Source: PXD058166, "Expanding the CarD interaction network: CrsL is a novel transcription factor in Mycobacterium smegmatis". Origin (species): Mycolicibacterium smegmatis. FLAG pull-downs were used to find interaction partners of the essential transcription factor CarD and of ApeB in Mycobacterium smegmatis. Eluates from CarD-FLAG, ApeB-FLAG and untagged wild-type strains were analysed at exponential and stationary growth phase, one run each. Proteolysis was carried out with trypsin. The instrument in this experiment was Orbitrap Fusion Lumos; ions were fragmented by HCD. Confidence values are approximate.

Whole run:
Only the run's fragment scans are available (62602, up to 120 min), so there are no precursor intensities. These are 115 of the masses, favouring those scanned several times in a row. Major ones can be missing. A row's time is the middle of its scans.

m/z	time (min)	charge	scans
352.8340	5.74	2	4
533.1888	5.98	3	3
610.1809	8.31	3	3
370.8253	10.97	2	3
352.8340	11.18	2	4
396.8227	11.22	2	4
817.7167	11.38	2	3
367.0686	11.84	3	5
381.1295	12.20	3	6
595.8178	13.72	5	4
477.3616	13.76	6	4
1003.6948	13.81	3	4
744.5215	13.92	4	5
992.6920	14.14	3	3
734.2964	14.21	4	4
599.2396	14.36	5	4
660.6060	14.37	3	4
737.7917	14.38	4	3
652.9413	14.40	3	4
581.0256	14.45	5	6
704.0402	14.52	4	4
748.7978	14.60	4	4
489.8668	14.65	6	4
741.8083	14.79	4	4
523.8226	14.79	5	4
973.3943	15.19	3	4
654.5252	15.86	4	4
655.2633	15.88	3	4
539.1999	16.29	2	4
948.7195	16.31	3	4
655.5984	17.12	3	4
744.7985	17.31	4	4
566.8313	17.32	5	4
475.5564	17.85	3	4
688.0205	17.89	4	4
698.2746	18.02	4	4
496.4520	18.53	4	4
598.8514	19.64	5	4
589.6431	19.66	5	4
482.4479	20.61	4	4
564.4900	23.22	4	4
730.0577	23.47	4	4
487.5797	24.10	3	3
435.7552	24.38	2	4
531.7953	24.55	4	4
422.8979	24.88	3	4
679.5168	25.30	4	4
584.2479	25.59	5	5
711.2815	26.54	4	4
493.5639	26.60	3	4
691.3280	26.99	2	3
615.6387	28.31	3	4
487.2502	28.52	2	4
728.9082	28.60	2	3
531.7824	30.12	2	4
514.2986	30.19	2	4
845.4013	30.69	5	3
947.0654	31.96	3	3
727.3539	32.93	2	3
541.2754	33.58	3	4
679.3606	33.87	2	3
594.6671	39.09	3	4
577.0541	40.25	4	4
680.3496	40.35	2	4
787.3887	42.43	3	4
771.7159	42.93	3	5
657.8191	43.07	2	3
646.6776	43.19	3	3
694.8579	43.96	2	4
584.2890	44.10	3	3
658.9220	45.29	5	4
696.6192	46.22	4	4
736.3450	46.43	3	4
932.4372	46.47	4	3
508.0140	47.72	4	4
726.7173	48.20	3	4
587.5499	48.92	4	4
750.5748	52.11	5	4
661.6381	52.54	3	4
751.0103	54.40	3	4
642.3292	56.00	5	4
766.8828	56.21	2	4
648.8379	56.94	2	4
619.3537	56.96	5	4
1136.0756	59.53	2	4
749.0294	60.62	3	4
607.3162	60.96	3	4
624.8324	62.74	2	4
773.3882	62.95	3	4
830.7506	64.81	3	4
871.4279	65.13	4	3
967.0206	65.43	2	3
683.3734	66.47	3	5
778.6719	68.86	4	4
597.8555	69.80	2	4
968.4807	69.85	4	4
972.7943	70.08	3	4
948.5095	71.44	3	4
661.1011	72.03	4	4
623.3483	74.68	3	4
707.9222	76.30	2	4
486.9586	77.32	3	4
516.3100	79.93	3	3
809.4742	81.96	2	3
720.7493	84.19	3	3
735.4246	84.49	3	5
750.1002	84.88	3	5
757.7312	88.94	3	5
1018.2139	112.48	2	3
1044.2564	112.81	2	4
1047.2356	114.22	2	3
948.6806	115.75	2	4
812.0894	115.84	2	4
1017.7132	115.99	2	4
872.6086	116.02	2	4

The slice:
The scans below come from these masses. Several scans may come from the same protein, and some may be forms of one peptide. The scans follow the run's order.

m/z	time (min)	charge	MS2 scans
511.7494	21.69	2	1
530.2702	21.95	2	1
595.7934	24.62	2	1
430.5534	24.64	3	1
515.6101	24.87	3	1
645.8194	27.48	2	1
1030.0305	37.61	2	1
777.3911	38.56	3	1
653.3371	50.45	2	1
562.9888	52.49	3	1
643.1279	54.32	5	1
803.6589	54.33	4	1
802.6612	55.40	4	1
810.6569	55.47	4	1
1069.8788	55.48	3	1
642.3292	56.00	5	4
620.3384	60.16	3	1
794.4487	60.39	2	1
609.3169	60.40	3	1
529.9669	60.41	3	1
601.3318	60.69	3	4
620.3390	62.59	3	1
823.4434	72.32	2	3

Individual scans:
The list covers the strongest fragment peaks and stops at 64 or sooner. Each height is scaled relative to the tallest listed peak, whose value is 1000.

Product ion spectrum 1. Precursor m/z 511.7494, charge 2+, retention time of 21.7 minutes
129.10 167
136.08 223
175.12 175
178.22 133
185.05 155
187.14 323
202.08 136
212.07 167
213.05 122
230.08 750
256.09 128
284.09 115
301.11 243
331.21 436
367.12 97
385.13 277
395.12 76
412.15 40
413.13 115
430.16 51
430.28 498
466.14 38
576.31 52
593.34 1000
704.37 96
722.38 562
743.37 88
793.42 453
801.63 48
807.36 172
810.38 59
Assignments:
136.08	Imm-Y
175.12	y1
202.08	a2
212.07	b2-H2O
213.05	b2-NH3
230.08	b2
284.09	b3-NH3
301.11	b3
331.21	y3
412.15	b4-H2O
413.13	b4-NH3
430.16	b4
430.28	y4
576.31	y5-NH3
593.34	y5
704.37	y6-H2O
722.38	y6
793.42	y7
Peptide call: DNAEYVGVR (99%)

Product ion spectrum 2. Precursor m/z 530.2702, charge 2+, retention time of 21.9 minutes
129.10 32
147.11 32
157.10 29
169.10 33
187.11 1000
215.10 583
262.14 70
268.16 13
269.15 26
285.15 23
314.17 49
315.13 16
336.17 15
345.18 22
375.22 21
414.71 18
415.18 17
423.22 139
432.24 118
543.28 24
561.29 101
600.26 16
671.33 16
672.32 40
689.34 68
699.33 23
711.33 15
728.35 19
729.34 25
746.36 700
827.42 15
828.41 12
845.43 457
Assignments:
129.10	y1-H2O
147.11	y1
157.10	int VG
187.11	a2
215.10	b2
262.14	y2
285.15	int VGQ
314.17	b3
315.13	int GQE
336.17	y6-H2O²⁺
345.18	y6²⁺
375.22	y3
414.71	y8-NH3²⁺
415.18	int EGLD
423.22	y8²⁺
432.24	y4
543.28	y5-H2O
561.29	y5
671.33	y6-H2O
672.32	y6-NH3
689.34	y6
728.35	y7-H2O
729.34	y7-NH3
746.36	y7
827.42	y8-H2O
828.41	y8-NH3
845.43	y8
Peptide call: DVVGQEGLDK (99%)

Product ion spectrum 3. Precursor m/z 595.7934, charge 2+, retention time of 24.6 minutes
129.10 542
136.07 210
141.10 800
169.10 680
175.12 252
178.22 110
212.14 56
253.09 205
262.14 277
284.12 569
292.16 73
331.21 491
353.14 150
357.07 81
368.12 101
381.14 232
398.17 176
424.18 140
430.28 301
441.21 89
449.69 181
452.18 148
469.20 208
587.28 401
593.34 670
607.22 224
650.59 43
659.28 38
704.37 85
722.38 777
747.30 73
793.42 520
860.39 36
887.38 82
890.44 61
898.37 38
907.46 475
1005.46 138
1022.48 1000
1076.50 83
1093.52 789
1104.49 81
Relative to scan 1, this peptide measures about 168.09 Da heavier. The peaks in common include scan 1's y1, y3, y4, y5, y6 and y7. Shifted by that mass: that scan's b2 to 398.17 (b4 here), b3 to 469.20 (b5 here).
Assignments:
136.07	Imm-Y
141.10	a2
169.10	b2
175.12	y1
284.12	b3
331.21	y3
381.14	b4-NH3
398.17	b4
430.28	y4
441.21	a5
452.18	b5-NH3
469.20	b5
587.28	parent-NH3²⁺
593.34	y5
704.37	y6-H2O
722.38	y6
793.42	y7
890.44	y8-NH3
907.46	y8
1005.46	y9-NH3
1022.48	y9
1076.50	y10-NH3
1093.52	y10
Peptide call: PADNAEYVGVR (99%)

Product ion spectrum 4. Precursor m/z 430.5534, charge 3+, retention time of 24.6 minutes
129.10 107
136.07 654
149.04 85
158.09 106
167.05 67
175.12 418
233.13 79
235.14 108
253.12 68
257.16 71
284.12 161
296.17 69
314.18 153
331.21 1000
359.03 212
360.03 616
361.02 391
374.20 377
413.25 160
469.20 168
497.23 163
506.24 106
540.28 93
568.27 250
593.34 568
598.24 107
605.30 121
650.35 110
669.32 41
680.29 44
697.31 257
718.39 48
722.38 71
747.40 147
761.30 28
Relative to scan 3, the neutral mass is about 99.07 Da heavier. Shared peaks include scan 3's y1, y3, y5 and y6. Moved by the same mass: scan 3's b4 to 497.23 (b5 here), b5 to 568.27 (b6 here).
Assignments:
136.07	Imm-Y
158.09	y1-NH3
175.12	y1
257.16	y2-NH3
284.12	int PAD
314.18	y3-NH3
331.21	y3
413.25	y4-NH3
469.20	int PADNA
497.23	b5
540.28	a6
568.27	b6
593.34	y5
598.24	int PADNAE
669.32	a7
680.29	b7-NH3
697.31	b7
722.38	y6
Peptide call: VPADNAEYVGVR (90%)

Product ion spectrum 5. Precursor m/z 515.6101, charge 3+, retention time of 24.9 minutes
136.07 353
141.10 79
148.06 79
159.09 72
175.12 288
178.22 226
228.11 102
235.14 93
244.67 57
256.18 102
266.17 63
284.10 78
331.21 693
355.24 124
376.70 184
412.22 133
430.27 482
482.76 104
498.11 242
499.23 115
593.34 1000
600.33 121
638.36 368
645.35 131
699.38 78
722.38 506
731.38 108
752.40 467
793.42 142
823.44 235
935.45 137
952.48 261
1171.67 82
Against scan 4, this peptide measures about 255.17 Da heavier. The peaks in common include scan 4's y1, y3, y5 and y6. Moved by the same mass: that scan's b5 to 752.40 (b7 here), b6 to 823.44 (b8 here), b7 to 952.48 (b9 here).
Assignments:
136.07	Imm-Y
175.12	y1
256.18	b2
331.21	y3
355.24	b3
376.70	b7²⁺
412.22	b8²⁺
430.27	y4
593.34	y5
638.36	b6
722.38	y6
752.40	b7
793.42	y7
823.44	b8
935.45	b9-NH3
952.48	b9
Peptide call: VRVPADNAEYVGVR (99%)

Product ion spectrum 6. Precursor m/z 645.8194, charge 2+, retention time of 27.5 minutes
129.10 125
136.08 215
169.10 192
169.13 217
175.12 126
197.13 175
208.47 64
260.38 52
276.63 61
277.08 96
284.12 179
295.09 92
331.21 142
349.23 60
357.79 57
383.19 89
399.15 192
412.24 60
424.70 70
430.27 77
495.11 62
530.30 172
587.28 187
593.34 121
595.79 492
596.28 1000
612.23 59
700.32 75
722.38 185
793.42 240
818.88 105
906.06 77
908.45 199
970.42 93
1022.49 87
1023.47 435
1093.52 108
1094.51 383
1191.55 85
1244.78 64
Relative to scan 4, this peptide measures about 0.99 Da heavier. The peaks in common include scan 4's y1, y3, y5 and y6.
Assignments:
136.08	Imm-Y
169.10	int PA
169.13	a2
175.12	y1
197.13	b2
284.12	int PAD
331.21	y3
383.19	b4
399.15	int PADN(+0.98)
430.27	y4
587.28	y11-H2O²⁺
593.34	y5
596.28	y11²⁺
722.38	y6
793.42	y7
908.45	y8
1023.47	y9
1094.51	y10
1191.55	y11
Peptide call: VPADN(+0.98)AEYVGVR (99%)

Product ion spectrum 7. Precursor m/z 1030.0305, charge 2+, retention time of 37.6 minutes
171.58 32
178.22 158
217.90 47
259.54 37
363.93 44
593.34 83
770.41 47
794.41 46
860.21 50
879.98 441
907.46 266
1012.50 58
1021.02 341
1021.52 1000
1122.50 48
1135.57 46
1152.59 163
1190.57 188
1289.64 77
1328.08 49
Relative to scan 5, the neutral mass is about 514.24 Da heavier. Shared peaks include scan 5's y5. Shifted by that mass: that scan's b2 to 770.41 (b7 here), b6 to 1152.59 (b11 here).
Assignments:
593.34	y5
770.41	b7
879.98	y16²⁺
907.46	y8
1021.02	parent-H2O²⁺
1021.52	parent-NH3²⁺
1135.57	b11-NH3
1152.59	b11
1190.57	y11
1289.64	y12
Peptide call: QGDLTVRVPADNAEYVGVR (90%)

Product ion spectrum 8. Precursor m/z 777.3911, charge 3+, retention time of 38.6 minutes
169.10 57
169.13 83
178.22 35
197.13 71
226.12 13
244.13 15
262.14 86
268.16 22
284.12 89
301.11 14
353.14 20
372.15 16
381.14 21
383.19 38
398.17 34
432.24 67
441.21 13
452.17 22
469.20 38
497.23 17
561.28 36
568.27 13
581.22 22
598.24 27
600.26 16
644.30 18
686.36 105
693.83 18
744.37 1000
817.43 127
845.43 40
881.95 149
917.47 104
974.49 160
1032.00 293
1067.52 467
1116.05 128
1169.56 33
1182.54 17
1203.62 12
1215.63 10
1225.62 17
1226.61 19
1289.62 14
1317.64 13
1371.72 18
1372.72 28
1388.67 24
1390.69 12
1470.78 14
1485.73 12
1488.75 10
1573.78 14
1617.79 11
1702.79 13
Against scan 4, this peptide measures about 1040.51 Da heavier. Recurring here: scan 4's b5 and b6. Shifted by that mass: scan 4's y1 to 1215.63 (y11 here), y3 to 1371.72 (y13 here).
Assignments:
169.10	int PA
169.13	a2
197.13	b2
244.13	y2-H2O
262.14	y2
268.16	b3
284.12	int PAD
301.11	int ADN
372.15	int ADNA
383.19	b4
398.17	int PADN
432.24	y4
469.20	int PADNA
497.23	b5
561.28	y5
568.27	b6
598.24	int PADNAE
686.36	y13²⁺
693.83	b13²⁺
744.37	y21³⁺
817.43	y15²⁺
845.43	y8
881.95	y16²⁺
917.47	y17²⁺
974.49	y18²⁺
1032.00	y19²⁺
1067.52	y20²⁺
1116.05	y21²⁺
1215.63	y11
1371.72	y13
1372.72	y13+i
1470.78	y14
1485.73	b14
Peptide call: VPADNAEYVGVRDVVGQEGLDK (99%)

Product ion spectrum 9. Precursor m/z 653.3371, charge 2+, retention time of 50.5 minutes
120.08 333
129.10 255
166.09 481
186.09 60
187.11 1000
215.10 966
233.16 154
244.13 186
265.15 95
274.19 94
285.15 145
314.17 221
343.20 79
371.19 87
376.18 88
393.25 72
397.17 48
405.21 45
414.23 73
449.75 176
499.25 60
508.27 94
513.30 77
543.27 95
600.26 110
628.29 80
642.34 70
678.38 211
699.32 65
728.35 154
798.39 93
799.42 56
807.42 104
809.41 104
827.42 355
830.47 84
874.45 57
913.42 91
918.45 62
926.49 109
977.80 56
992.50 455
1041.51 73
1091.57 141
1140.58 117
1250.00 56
Relative to scan 2, this peptide measures about 246.13 Da heavier. Shared peaks include that scan's b2 and b3. Moved by the same mass: that scan's y1 to 393.25 (y3 here), y2 to 508.27 (y4 here), y4 to 678.38 (y6 here), y5 to 807.42 (y7 here), y7 to 992.50 (y9 here).
Assignments:
120.08	Imm-F
166.09	y1
186.09	int GQ
187.11	a2
215.10	b2
244.13	int DK
265.15	y2
285.15	int VGQ
314.17	b3
343.20	a4
371.19	b4
393.25	y3
414.23	int GLDK
499.25	b5
508.27	y4
628.29	b6
678.38	y6
798.39	b8
807.42	y7
913.42	b9
918.45	y8-NH3
992.50	y9
1041.51	b10
1091.57	y10
1140.58	b11
Peptide call: DVVGQEGLDKVF (99%)

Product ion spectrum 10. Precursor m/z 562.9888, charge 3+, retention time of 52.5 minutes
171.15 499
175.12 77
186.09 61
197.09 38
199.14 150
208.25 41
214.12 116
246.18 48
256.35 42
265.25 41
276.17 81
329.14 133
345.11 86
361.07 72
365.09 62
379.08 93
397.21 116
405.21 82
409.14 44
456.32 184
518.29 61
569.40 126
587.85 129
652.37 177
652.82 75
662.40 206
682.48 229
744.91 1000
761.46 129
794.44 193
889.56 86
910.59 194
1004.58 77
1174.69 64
Assignments:
171.15	a2
175.12	y1
186.09	int GQ
199.14	b2
587.85	y10²⁺
652.37	y11²⁺
662.40	y5
744.91	y13²⁺
761.46	y6
794.44	y14²⁺
889.56	y7
1004.58	y8
1174.69	y10
Peptide call: VVGQEGLDKVFQVLR (99%)

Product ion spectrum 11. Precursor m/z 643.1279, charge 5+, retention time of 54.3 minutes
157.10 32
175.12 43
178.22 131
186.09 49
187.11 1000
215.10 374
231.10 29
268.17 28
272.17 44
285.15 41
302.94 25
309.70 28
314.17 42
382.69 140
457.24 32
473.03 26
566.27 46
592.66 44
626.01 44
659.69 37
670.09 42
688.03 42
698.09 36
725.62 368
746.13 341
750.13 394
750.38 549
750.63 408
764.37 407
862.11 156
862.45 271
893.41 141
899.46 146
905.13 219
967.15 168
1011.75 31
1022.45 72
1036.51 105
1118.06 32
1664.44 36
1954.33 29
Assignments:
157.10	int VG
175.12	y1
186.09	int GQ
187.11	a2
215.10	b2
231.10	int TE
285.15	int VGQ
314.17	b3
382.69	y6²⁺
566.27	y4
764.37	y6
862.11	y22³⁺
862.45	y22³⁺+i
893.41	y7
905.13	y23³⁺
1022.45	y8
1036.51	y17²⁺
Peptide call: DVVGQEGLDKVFQVLRAPHTEEPTNW(+3.99)SR (40%)

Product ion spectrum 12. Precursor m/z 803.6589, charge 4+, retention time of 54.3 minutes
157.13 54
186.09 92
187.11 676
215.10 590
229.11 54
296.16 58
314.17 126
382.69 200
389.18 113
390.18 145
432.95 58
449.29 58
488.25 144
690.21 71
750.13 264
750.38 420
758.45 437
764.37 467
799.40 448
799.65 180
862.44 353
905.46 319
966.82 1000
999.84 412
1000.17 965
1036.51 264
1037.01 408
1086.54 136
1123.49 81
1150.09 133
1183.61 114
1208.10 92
Assignments:
186.09	int GQ
187.11	a2
215.10	b2
296.16	b3-H2O
314.17	b3
382.69	y6²⁺
750.13	y26⁴⁺
750.38	y26⁴⁺+i
764.37	y6
799.40	parent-NH3⁴⁺
799.65	parent-NH3⁴⁺+i
966.82	y25³⁺
999.84	y26³⁺
1000.17	y26³⁺+i
1036.51	y17²⁺
1037.01	y17²⁺+i
1123.49	y9
1150.09	y19²⁺
Peptide call: DVVGQEGLDKVFQVLRAPHTEEPTNW(+3.99)SR (35%)

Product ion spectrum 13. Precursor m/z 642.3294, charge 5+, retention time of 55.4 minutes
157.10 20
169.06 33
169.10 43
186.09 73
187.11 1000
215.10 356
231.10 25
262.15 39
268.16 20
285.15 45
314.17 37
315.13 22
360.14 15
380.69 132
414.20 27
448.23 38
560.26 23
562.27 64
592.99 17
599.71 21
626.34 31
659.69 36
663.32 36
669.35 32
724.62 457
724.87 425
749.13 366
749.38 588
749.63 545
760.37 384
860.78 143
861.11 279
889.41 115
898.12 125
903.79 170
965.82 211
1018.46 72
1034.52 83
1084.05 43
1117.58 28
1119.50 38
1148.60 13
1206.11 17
Assignments:
157.10	int VG
169.10	int AP
186.09	int GQ
187.11	a2
215.10	b2
231.10	int TE
262.15	y2
285.15	int VGQ
314.17	b3
315.13	int GQE
360.14	int TEE
380.69	y6²⁺
414.20	int VGQE
448.23	y3
560.26	y9²⁺
562.27	y4
663.32	y5
749.38	b14-NH3²⁺
760.37	y6
860.78	y22³⁺
861.11	y22³⁺+i
889.41	y7
903.79	y23³⁺
1018.46	y8
1034.52	y17²⁺
1084.05	y18²⁺
1119.50	y9
Peptide call: DVVGQEGLDKVFQVLRAPHTEEPTNWSR (99%)

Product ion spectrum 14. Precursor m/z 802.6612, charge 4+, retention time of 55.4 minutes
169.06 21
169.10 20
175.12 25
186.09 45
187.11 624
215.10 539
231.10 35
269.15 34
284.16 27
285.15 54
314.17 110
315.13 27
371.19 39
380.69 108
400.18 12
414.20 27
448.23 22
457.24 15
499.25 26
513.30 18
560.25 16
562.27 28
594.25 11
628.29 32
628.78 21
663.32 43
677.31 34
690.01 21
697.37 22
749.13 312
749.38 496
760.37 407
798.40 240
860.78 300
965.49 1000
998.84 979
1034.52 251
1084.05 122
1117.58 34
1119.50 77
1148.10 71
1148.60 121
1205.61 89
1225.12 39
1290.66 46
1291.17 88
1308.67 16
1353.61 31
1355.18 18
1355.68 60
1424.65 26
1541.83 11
Same neutral mass as scan 13, in a different charge state and at about the same time. Recurring here: that scan's y5, y6, y6²⁺, y9, y9²⁺, y17²⁺, y18²⁺ and y22³⁺.
Assignments:
169.10	int AP
175.12	y1
186.09	int GQ
187.11	a2
215.10	b2
231.10	int TE
285.15	int VGQ
314.17	b3
315.13	int GQE
371.19	b4
380.69	y6²⁺
414.20	int VGQE
448.23	y3
499.25	b5
560.25	y9²⁺
562.27	y4
594.25	int PHTEE
628.29	b6
628.78	y10²⁺
663.32	y5
677.31	y11²⁺
690.01	y17³⁺
749.13	y26⁴⁺
749.38	b14-NH3²⁺
760.37	y6
860.78	y22³⁺
965.49	y25³⁺
1034.52	y17²⁺
1084.05	y18²⁺
1119.50	y9
1148.10	y19²⁺
1148.60	y19²⁺+i
1205.61	y20²⁺
1290.66	y22²⁺
1291.17	y22²⁺+i
1353.61	y11
1355.18	y23²⁺
1424.65	y12
Peptide call: DVVGQEGLDKVFQVLRAPHTEEPTNWSR (99%)

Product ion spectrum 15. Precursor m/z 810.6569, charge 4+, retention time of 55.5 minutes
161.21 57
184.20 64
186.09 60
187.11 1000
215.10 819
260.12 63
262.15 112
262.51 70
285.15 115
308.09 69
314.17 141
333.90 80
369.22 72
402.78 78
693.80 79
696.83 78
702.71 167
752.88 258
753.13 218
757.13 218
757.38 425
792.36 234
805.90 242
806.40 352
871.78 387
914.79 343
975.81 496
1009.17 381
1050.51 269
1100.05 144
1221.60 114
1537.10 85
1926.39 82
Assignments:
186.09	int GQ
187.11	a2
215.10	b2
262.15	y2
285.15	int VGQ
314.17	b3
757.13	y26⁴⁺
757.38	y26⁴⁺+i
792.36	y6
806.40	parent-NH3⁴⁺
1009.17	y26³⁺
1050.51	y17²⁺
1100.05	y18²⁺
1221.60	y20²⁺
Peptide call: DVVGQEGLDKVFQVLRAPHTEEPTNW(+31.99)SR (35%)

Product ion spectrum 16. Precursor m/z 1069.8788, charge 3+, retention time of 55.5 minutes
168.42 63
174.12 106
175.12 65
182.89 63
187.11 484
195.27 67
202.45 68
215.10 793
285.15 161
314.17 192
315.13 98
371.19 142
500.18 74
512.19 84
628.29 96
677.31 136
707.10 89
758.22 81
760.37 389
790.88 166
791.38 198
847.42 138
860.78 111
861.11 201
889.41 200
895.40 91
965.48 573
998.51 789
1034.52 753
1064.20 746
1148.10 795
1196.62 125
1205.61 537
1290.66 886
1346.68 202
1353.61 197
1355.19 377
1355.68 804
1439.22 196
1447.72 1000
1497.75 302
Same neutral mass as scan 14, at another charge and at about the same time. Recurring here: scan 14's y11, y11²⁺, y17²⁺, y19²⁺, y20²⁺, y22²⁺, y23²⁺ and y25³⁺.
Assignments:
175.12	y1
187.11	a2
215.10	b2
285.15	int VGQ
314.17	b3
315.13	int GQE
371.19	b4
628.29	b6
677.31	y11²⁺
760.37	y6
790.88	y13²⁺
791.38	y13²⁺+i
847.42	y14²⁺
889.41	y7
965.48	y25³⁺
998.51	y26³⁺
1034.52	y17²⁺
1064.20	parent-NH3³⁺
1148.10	y19²⁺
1205.61	y20²⁺
1290.66	y22²⁺
1353.61	y11
1355.19	y23²⁺
1355.68	y23²⁺+i
1439.22	y25-NH3²⁺
1447.72	y25²⁺
1497.75	b14-NH3
Peptide call: DVVGQEGLDKVFQVLRAPHTEEPTNWSR (99%)

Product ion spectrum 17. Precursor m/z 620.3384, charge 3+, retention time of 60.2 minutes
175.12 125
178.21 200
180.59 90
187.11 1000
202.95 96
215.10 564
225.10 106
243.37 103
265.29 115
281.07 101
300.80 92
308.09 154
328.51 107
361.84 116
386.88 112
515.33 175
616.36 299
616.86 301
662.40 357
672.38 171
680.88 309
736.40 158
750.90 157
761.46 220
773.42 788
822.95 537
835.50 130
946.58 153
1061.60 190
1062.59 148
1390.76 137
Relative to scan 10, the neutral mass is about 172.05 Da heavier. The peaks in common include scan 10's y1, y5 and y6. Shifted by that mass: scan 10's y7 to 1061.60 (y8 here).
Assignments:
175.12	y1
187.11	a2
215.10	b2
515.33	y4
616.36	y10²⁺
616.86	y10²⁺+i
662.40	y5
680.88	y11²⁺
736.40	y12-NH3²⁺
761.46	y6
773.42	y13²⁺
822.95	y14²⁺
946.58	y7
1061.60	y8
Peptide call: DVVGQEGLDK(+57.02)VFQVLR (75%)

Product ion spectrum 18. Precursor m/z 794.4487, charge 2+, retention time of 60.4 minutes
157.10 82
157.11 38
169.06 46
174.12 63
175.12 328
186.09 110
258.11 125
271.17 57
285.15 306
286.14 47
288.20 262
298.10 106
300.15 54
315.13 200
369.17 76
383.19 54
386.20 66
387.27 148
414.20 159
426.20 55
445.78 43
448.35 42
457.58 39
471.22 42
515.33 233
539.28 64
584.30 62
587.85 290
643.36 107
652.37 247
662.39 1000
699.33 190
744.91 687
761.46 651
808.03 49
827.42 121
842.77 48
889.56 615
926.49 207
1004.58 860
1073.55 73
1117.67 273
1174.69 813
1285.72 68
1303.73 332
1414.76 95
Relative to scan 10, this peptide measures about 99.06 Da lighter. Recurring here: that scan's y5, y6, y7, y8, y10, y10²⁺, y11²⁺ and y13²⁺.
Assignments:
157.10	b2
157.11	y1-H2O
175.12	y1
186.09	int GQ
258.11	int QE
271.17	y2-NH3
285.15	b3
286.14	int GLD
288.20	y2
300.15	int EGL
315.13	int GQE
386.20	a4
387.27	y3
414.20	b4
471.22	b5
515.33	y4
584.30	b6
587.85	y10²⁺
643.36	y11-H2O²⁺
652.37	y11²⁺
662.39	y5
699.33	b7
744.91	y13²⁺
761.46	y6
827.42	b8
889.56	y7
926.49	b9
1004.58	y8
1073.55	b10
1117.67	y9
1174.69	y10
1285.72	y11-H2O
1303.73	y11
1414.76	y12-NH3
Peptide call: VGQEGLDKVFQVLR (99%)

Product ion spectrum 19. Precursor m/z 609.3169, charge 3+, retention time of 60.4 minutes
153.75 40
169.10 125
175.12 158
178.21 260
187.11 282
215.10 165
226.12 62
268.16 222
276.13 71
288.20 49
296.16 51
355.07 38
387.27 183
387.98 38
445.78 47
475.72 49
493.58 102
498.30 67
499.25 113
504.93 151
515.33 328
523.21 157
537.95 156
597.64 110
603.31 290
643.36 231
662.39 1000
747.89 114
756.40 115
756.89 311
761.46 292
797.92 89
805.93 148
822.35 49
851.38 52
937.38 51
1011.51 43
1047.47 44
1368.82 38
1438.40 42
Against scan 10, this peptide measures about 138.98 Da heavier. The peaks in common include that scan's y1, y5 and y6.
Assignments:
175.12	y1
187.11	a2
215.10	b2
276.13	int FQ
288.20	y2
296.16	b3-H2O
387.27	y3
498.30	y4-NH3
499.25	b5
504.93	y13³⁺
515.33	y4
537.95	y14³⁺
603.31	parent-H2O³⁺
662.39	y5
747.89	y13-H2O²⁺
756.89	y13²⁺
761.46	y6
822.35	b8
937.38	b9
Peptide call: DVVGQEGLDKVFQVLR plus an aluminium ion in place of three protons (+23.958 Da), site not determined (90%)

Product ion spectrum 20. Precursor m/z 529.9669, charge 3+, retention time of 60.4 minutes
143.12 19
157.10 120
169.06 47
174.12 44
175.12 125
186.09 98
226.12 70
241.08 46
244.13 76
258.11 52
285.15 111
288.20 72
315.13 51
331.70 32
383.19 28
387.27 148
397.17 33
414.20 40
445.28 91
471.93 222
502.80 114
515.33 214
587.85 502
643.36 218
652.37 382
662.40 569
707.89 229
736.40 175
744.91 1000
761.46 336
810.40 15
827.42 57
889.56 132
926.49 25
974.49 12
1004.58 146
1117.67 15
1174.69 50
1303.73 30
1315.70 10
Same neutral mass as scan 18, in a different charge state and at about the same time. Recurring here: that scan's y7, y8, y9, y10, y10²⁺, y11, y11²⁺ and y13²⁺.
Assignments:
157.10	b2
175.12	y1
186.09	int GQ
244.13	int DK
258.11	int QE
285.15	b3
288.20	y2
315.13	int GQE
331.70	y5²⁺
387.27	y3
397.17	b4-NH3
414.20	b4
445.28	y7²⁺
502.80	y8²⁺
515.33	y4
587.85	y10²⁺
643.36	y11-H2O²⁺
652.37	y11²⁺
662.40	y5
707.89	y12-NH3²⁺
736.40	y13-NH3²⁺
744.91	y13²⁺
761.46	y6
827.42	b8
889.56	y7
926.49	b9
1004.58	y8
1117.67	y9
1174.69	y10
1303.73	y11
Peptide call: VGQEGLDKVFQVLR (99%)

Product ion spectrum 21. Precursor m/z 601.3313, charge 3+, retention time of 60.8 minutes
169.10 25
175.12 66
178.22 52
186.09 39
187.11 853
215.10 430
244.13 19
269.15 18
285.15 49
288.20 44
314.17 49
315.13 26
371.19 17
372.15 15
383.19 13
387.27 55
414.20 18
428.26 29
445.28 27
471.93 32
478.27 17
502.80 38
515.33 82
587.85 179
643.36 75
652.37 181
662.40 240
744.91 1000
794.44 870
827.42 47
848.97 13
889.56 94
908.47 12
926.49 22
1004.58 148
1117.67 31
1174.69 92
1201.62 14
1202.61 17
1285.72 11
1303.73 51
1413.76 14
Compared with scan 19, this peptide measures about 23.96 Da lighter. The peaks in common include scan 19's b2, y1, y2, y3, y4 and y5. Moved by the same mass, divided by the ion's charge: that scan's y13²⁺ to 744.91.
Assignments:
175.12	y1
186.09	int GQ
187.11	a2
215.10	b2
244.13	int DK
285.15	int VGQ
288.20	y2
314.17	b3
315.13	int GQE
371.19	b4
372.15	int GQEG
387.27	y3
414.20	int VGQE
445.28	y7²⁺
502.80	y8²⁺
515.33	y4
587.85	y10²⁺
643.36	y11-H2O²⁺
652.37	y11²⁺
662.40	y5
744.91	y13²⁺
794.44	y14²⁺
889.56	y7
1004.58	y8
1117.67	y9
1174.69	y10
1285.72	y11-H2O
1303.73	y11
Peptide call: DVVGQEGLDKVFQVLR (99%)

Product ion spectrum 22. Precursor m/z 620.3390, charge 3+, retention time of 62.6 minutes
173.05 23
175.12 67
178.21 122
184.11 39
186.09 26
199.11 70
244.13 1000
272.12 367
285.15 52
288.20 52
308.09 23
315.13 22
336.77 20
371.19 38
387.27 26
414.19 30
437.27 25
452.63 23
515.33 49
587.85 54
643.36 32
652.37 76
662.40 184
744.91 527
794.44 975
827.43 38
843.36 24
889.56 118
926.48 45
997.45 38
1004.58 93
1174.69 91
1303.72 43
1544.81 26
Relative to scan 21, the neutral mass is about 57.02 Da heavier. The peaks in common include that scan's y7, y8, y10, y10²⁺, y11, y11²⁺, y13²⁺ and y14²⁺. Shifted by that mass: that scan's b2 to 272.12, b3 to 371.19.
Assignments:
173.05	b1
175.12	y1
186.09	int GQ
244.13	a2
272.12	b2
285.15	int VGQ
288.20	y2
315.13	int GQE
371.19	b3
387.27	y3
414.19	int VGQE
515.33	y4
587.85	y10²⁺
643.36	y11-H2O²⁺
652.37	y11²⁺
662.40	y5
744.91	y13²⁺
794.44	y14²⁺
889.56	y7
1004.58	y8
1174.69	y10
1303.72	y11
Peptide call: (+57.02)-DVVGQEGLDKVFQVLR (85%)

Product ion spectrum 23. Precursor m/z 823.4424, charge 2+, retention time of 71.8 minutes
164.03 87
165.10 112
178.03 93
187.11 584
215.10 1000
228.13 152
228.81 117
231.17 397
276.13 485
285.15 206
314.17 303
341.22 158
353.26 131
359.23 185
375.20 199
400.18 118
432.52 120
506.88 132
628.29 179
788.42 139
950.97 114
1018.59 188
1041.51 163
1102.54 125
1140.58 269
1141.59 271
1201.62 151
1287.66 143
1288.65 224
Relative to scan 21, the neutral mass is about 156.10 Da lighter. The peaks in common include that scan's b2 and b3. Shifted by that mass: that scan's y3 to 231.17 (y2 here), y4 to 359.23 (y3 here), y10 to 1018.59 (y9 here).
Assignments:
187.11	a2
215.10	b2
228.13	int QV
231.17	y2
276.13	int FQ
285.15	int VGQ
314.17	b3
341.22	y3-H2O
359.23	y3
375.20	int VFQ
628.29	b6
1018.59	y9
1041.51	b10
1140.58	b11
1141.59	b11+i
1287.66	b12
1288.65	b12+i
Peptide call: DVVGQEGLDKVFQVL (99%)

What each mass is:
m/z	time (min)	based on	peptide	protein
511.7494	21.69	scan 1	DNAEYVGVR	carD
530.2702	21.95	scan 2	DVVGQEGLDK	carD
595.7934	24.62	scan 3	PADNAEYVGVR	carD
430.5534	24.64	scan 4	VPADNAEYVGVR	carD
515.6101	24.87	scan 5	VRVPADNAEYVGVR	carD
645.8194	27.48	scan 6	VPADN(+0.98)AEYVGVR	carD
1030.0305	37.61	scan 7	QGDLTVRVPADNAEYVGVR	carD
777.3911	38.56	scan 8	VPADNAEYVGVRDVVGQEGLDK	carD
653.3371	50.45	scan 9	DVVGQEGLDKVF	carD
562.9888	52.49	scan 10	VVGQEGLDKVFQVLR	carD
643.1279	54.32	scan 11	DVVGQEGLDKVFQVLRAPHTEEPTNW(+3.99)SR (only a guess)	carD, if the peptide is right
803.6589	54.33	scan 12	DVVGQEGLDKVFQVLRAPHTEEPTNW(+3.99)SR (only a guess)	carD, if the peptide is right
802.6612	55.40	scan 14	DVVGQEGLDKVFQVLRAPHTEEPTNWSR	carD
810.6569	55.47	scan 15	DVVGQEGLDKVFQVLRAPHTEEPTNW(+31.99)SR (only a guess)	carD, if the peptide is right
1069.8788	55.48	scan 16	DVVGQEGLDKVFQVLRAPHTEEPTNWSR	carD
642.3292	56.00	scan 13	DVVGQEGLDKVFQVLRAPHTEEPTNWSR	carD
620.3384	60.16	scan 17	DVVGQEGLDK(+57.02)VFQVLR (uncertain)	carD, if the peptide is right
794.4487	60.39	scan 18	VGQEGLDKVFQVLR	carD
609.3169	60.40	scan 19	DVVGQEGLDKVFQVLR with an aluminium ion in place of three protons (+23.958 Da) (unlocalised)	carD
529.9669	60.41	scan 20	VGQEGLDKVFQVLR	carD
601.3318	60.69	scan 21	DVVGQEGLDKVFQVLR	carD
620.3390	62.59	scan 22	(+57.02)-DVVGQEGLDKVFQVLR	carD
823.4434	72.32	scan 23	DVVGQEGLDKVFQVL	carD

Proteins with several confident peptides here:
- Scans 1, 2, 3, 4, 5, 6, 7, 8, 9, 10, 13, 14, 16, 18, 19, 20, 21, 22 and 23: 13 peptides of RNA polymerase-binding transcription factor CarD (carD, A0R561). These scans cover residues 41-87 of its 162 residues. Scans 11, 12, 15 and 17 may belong here too.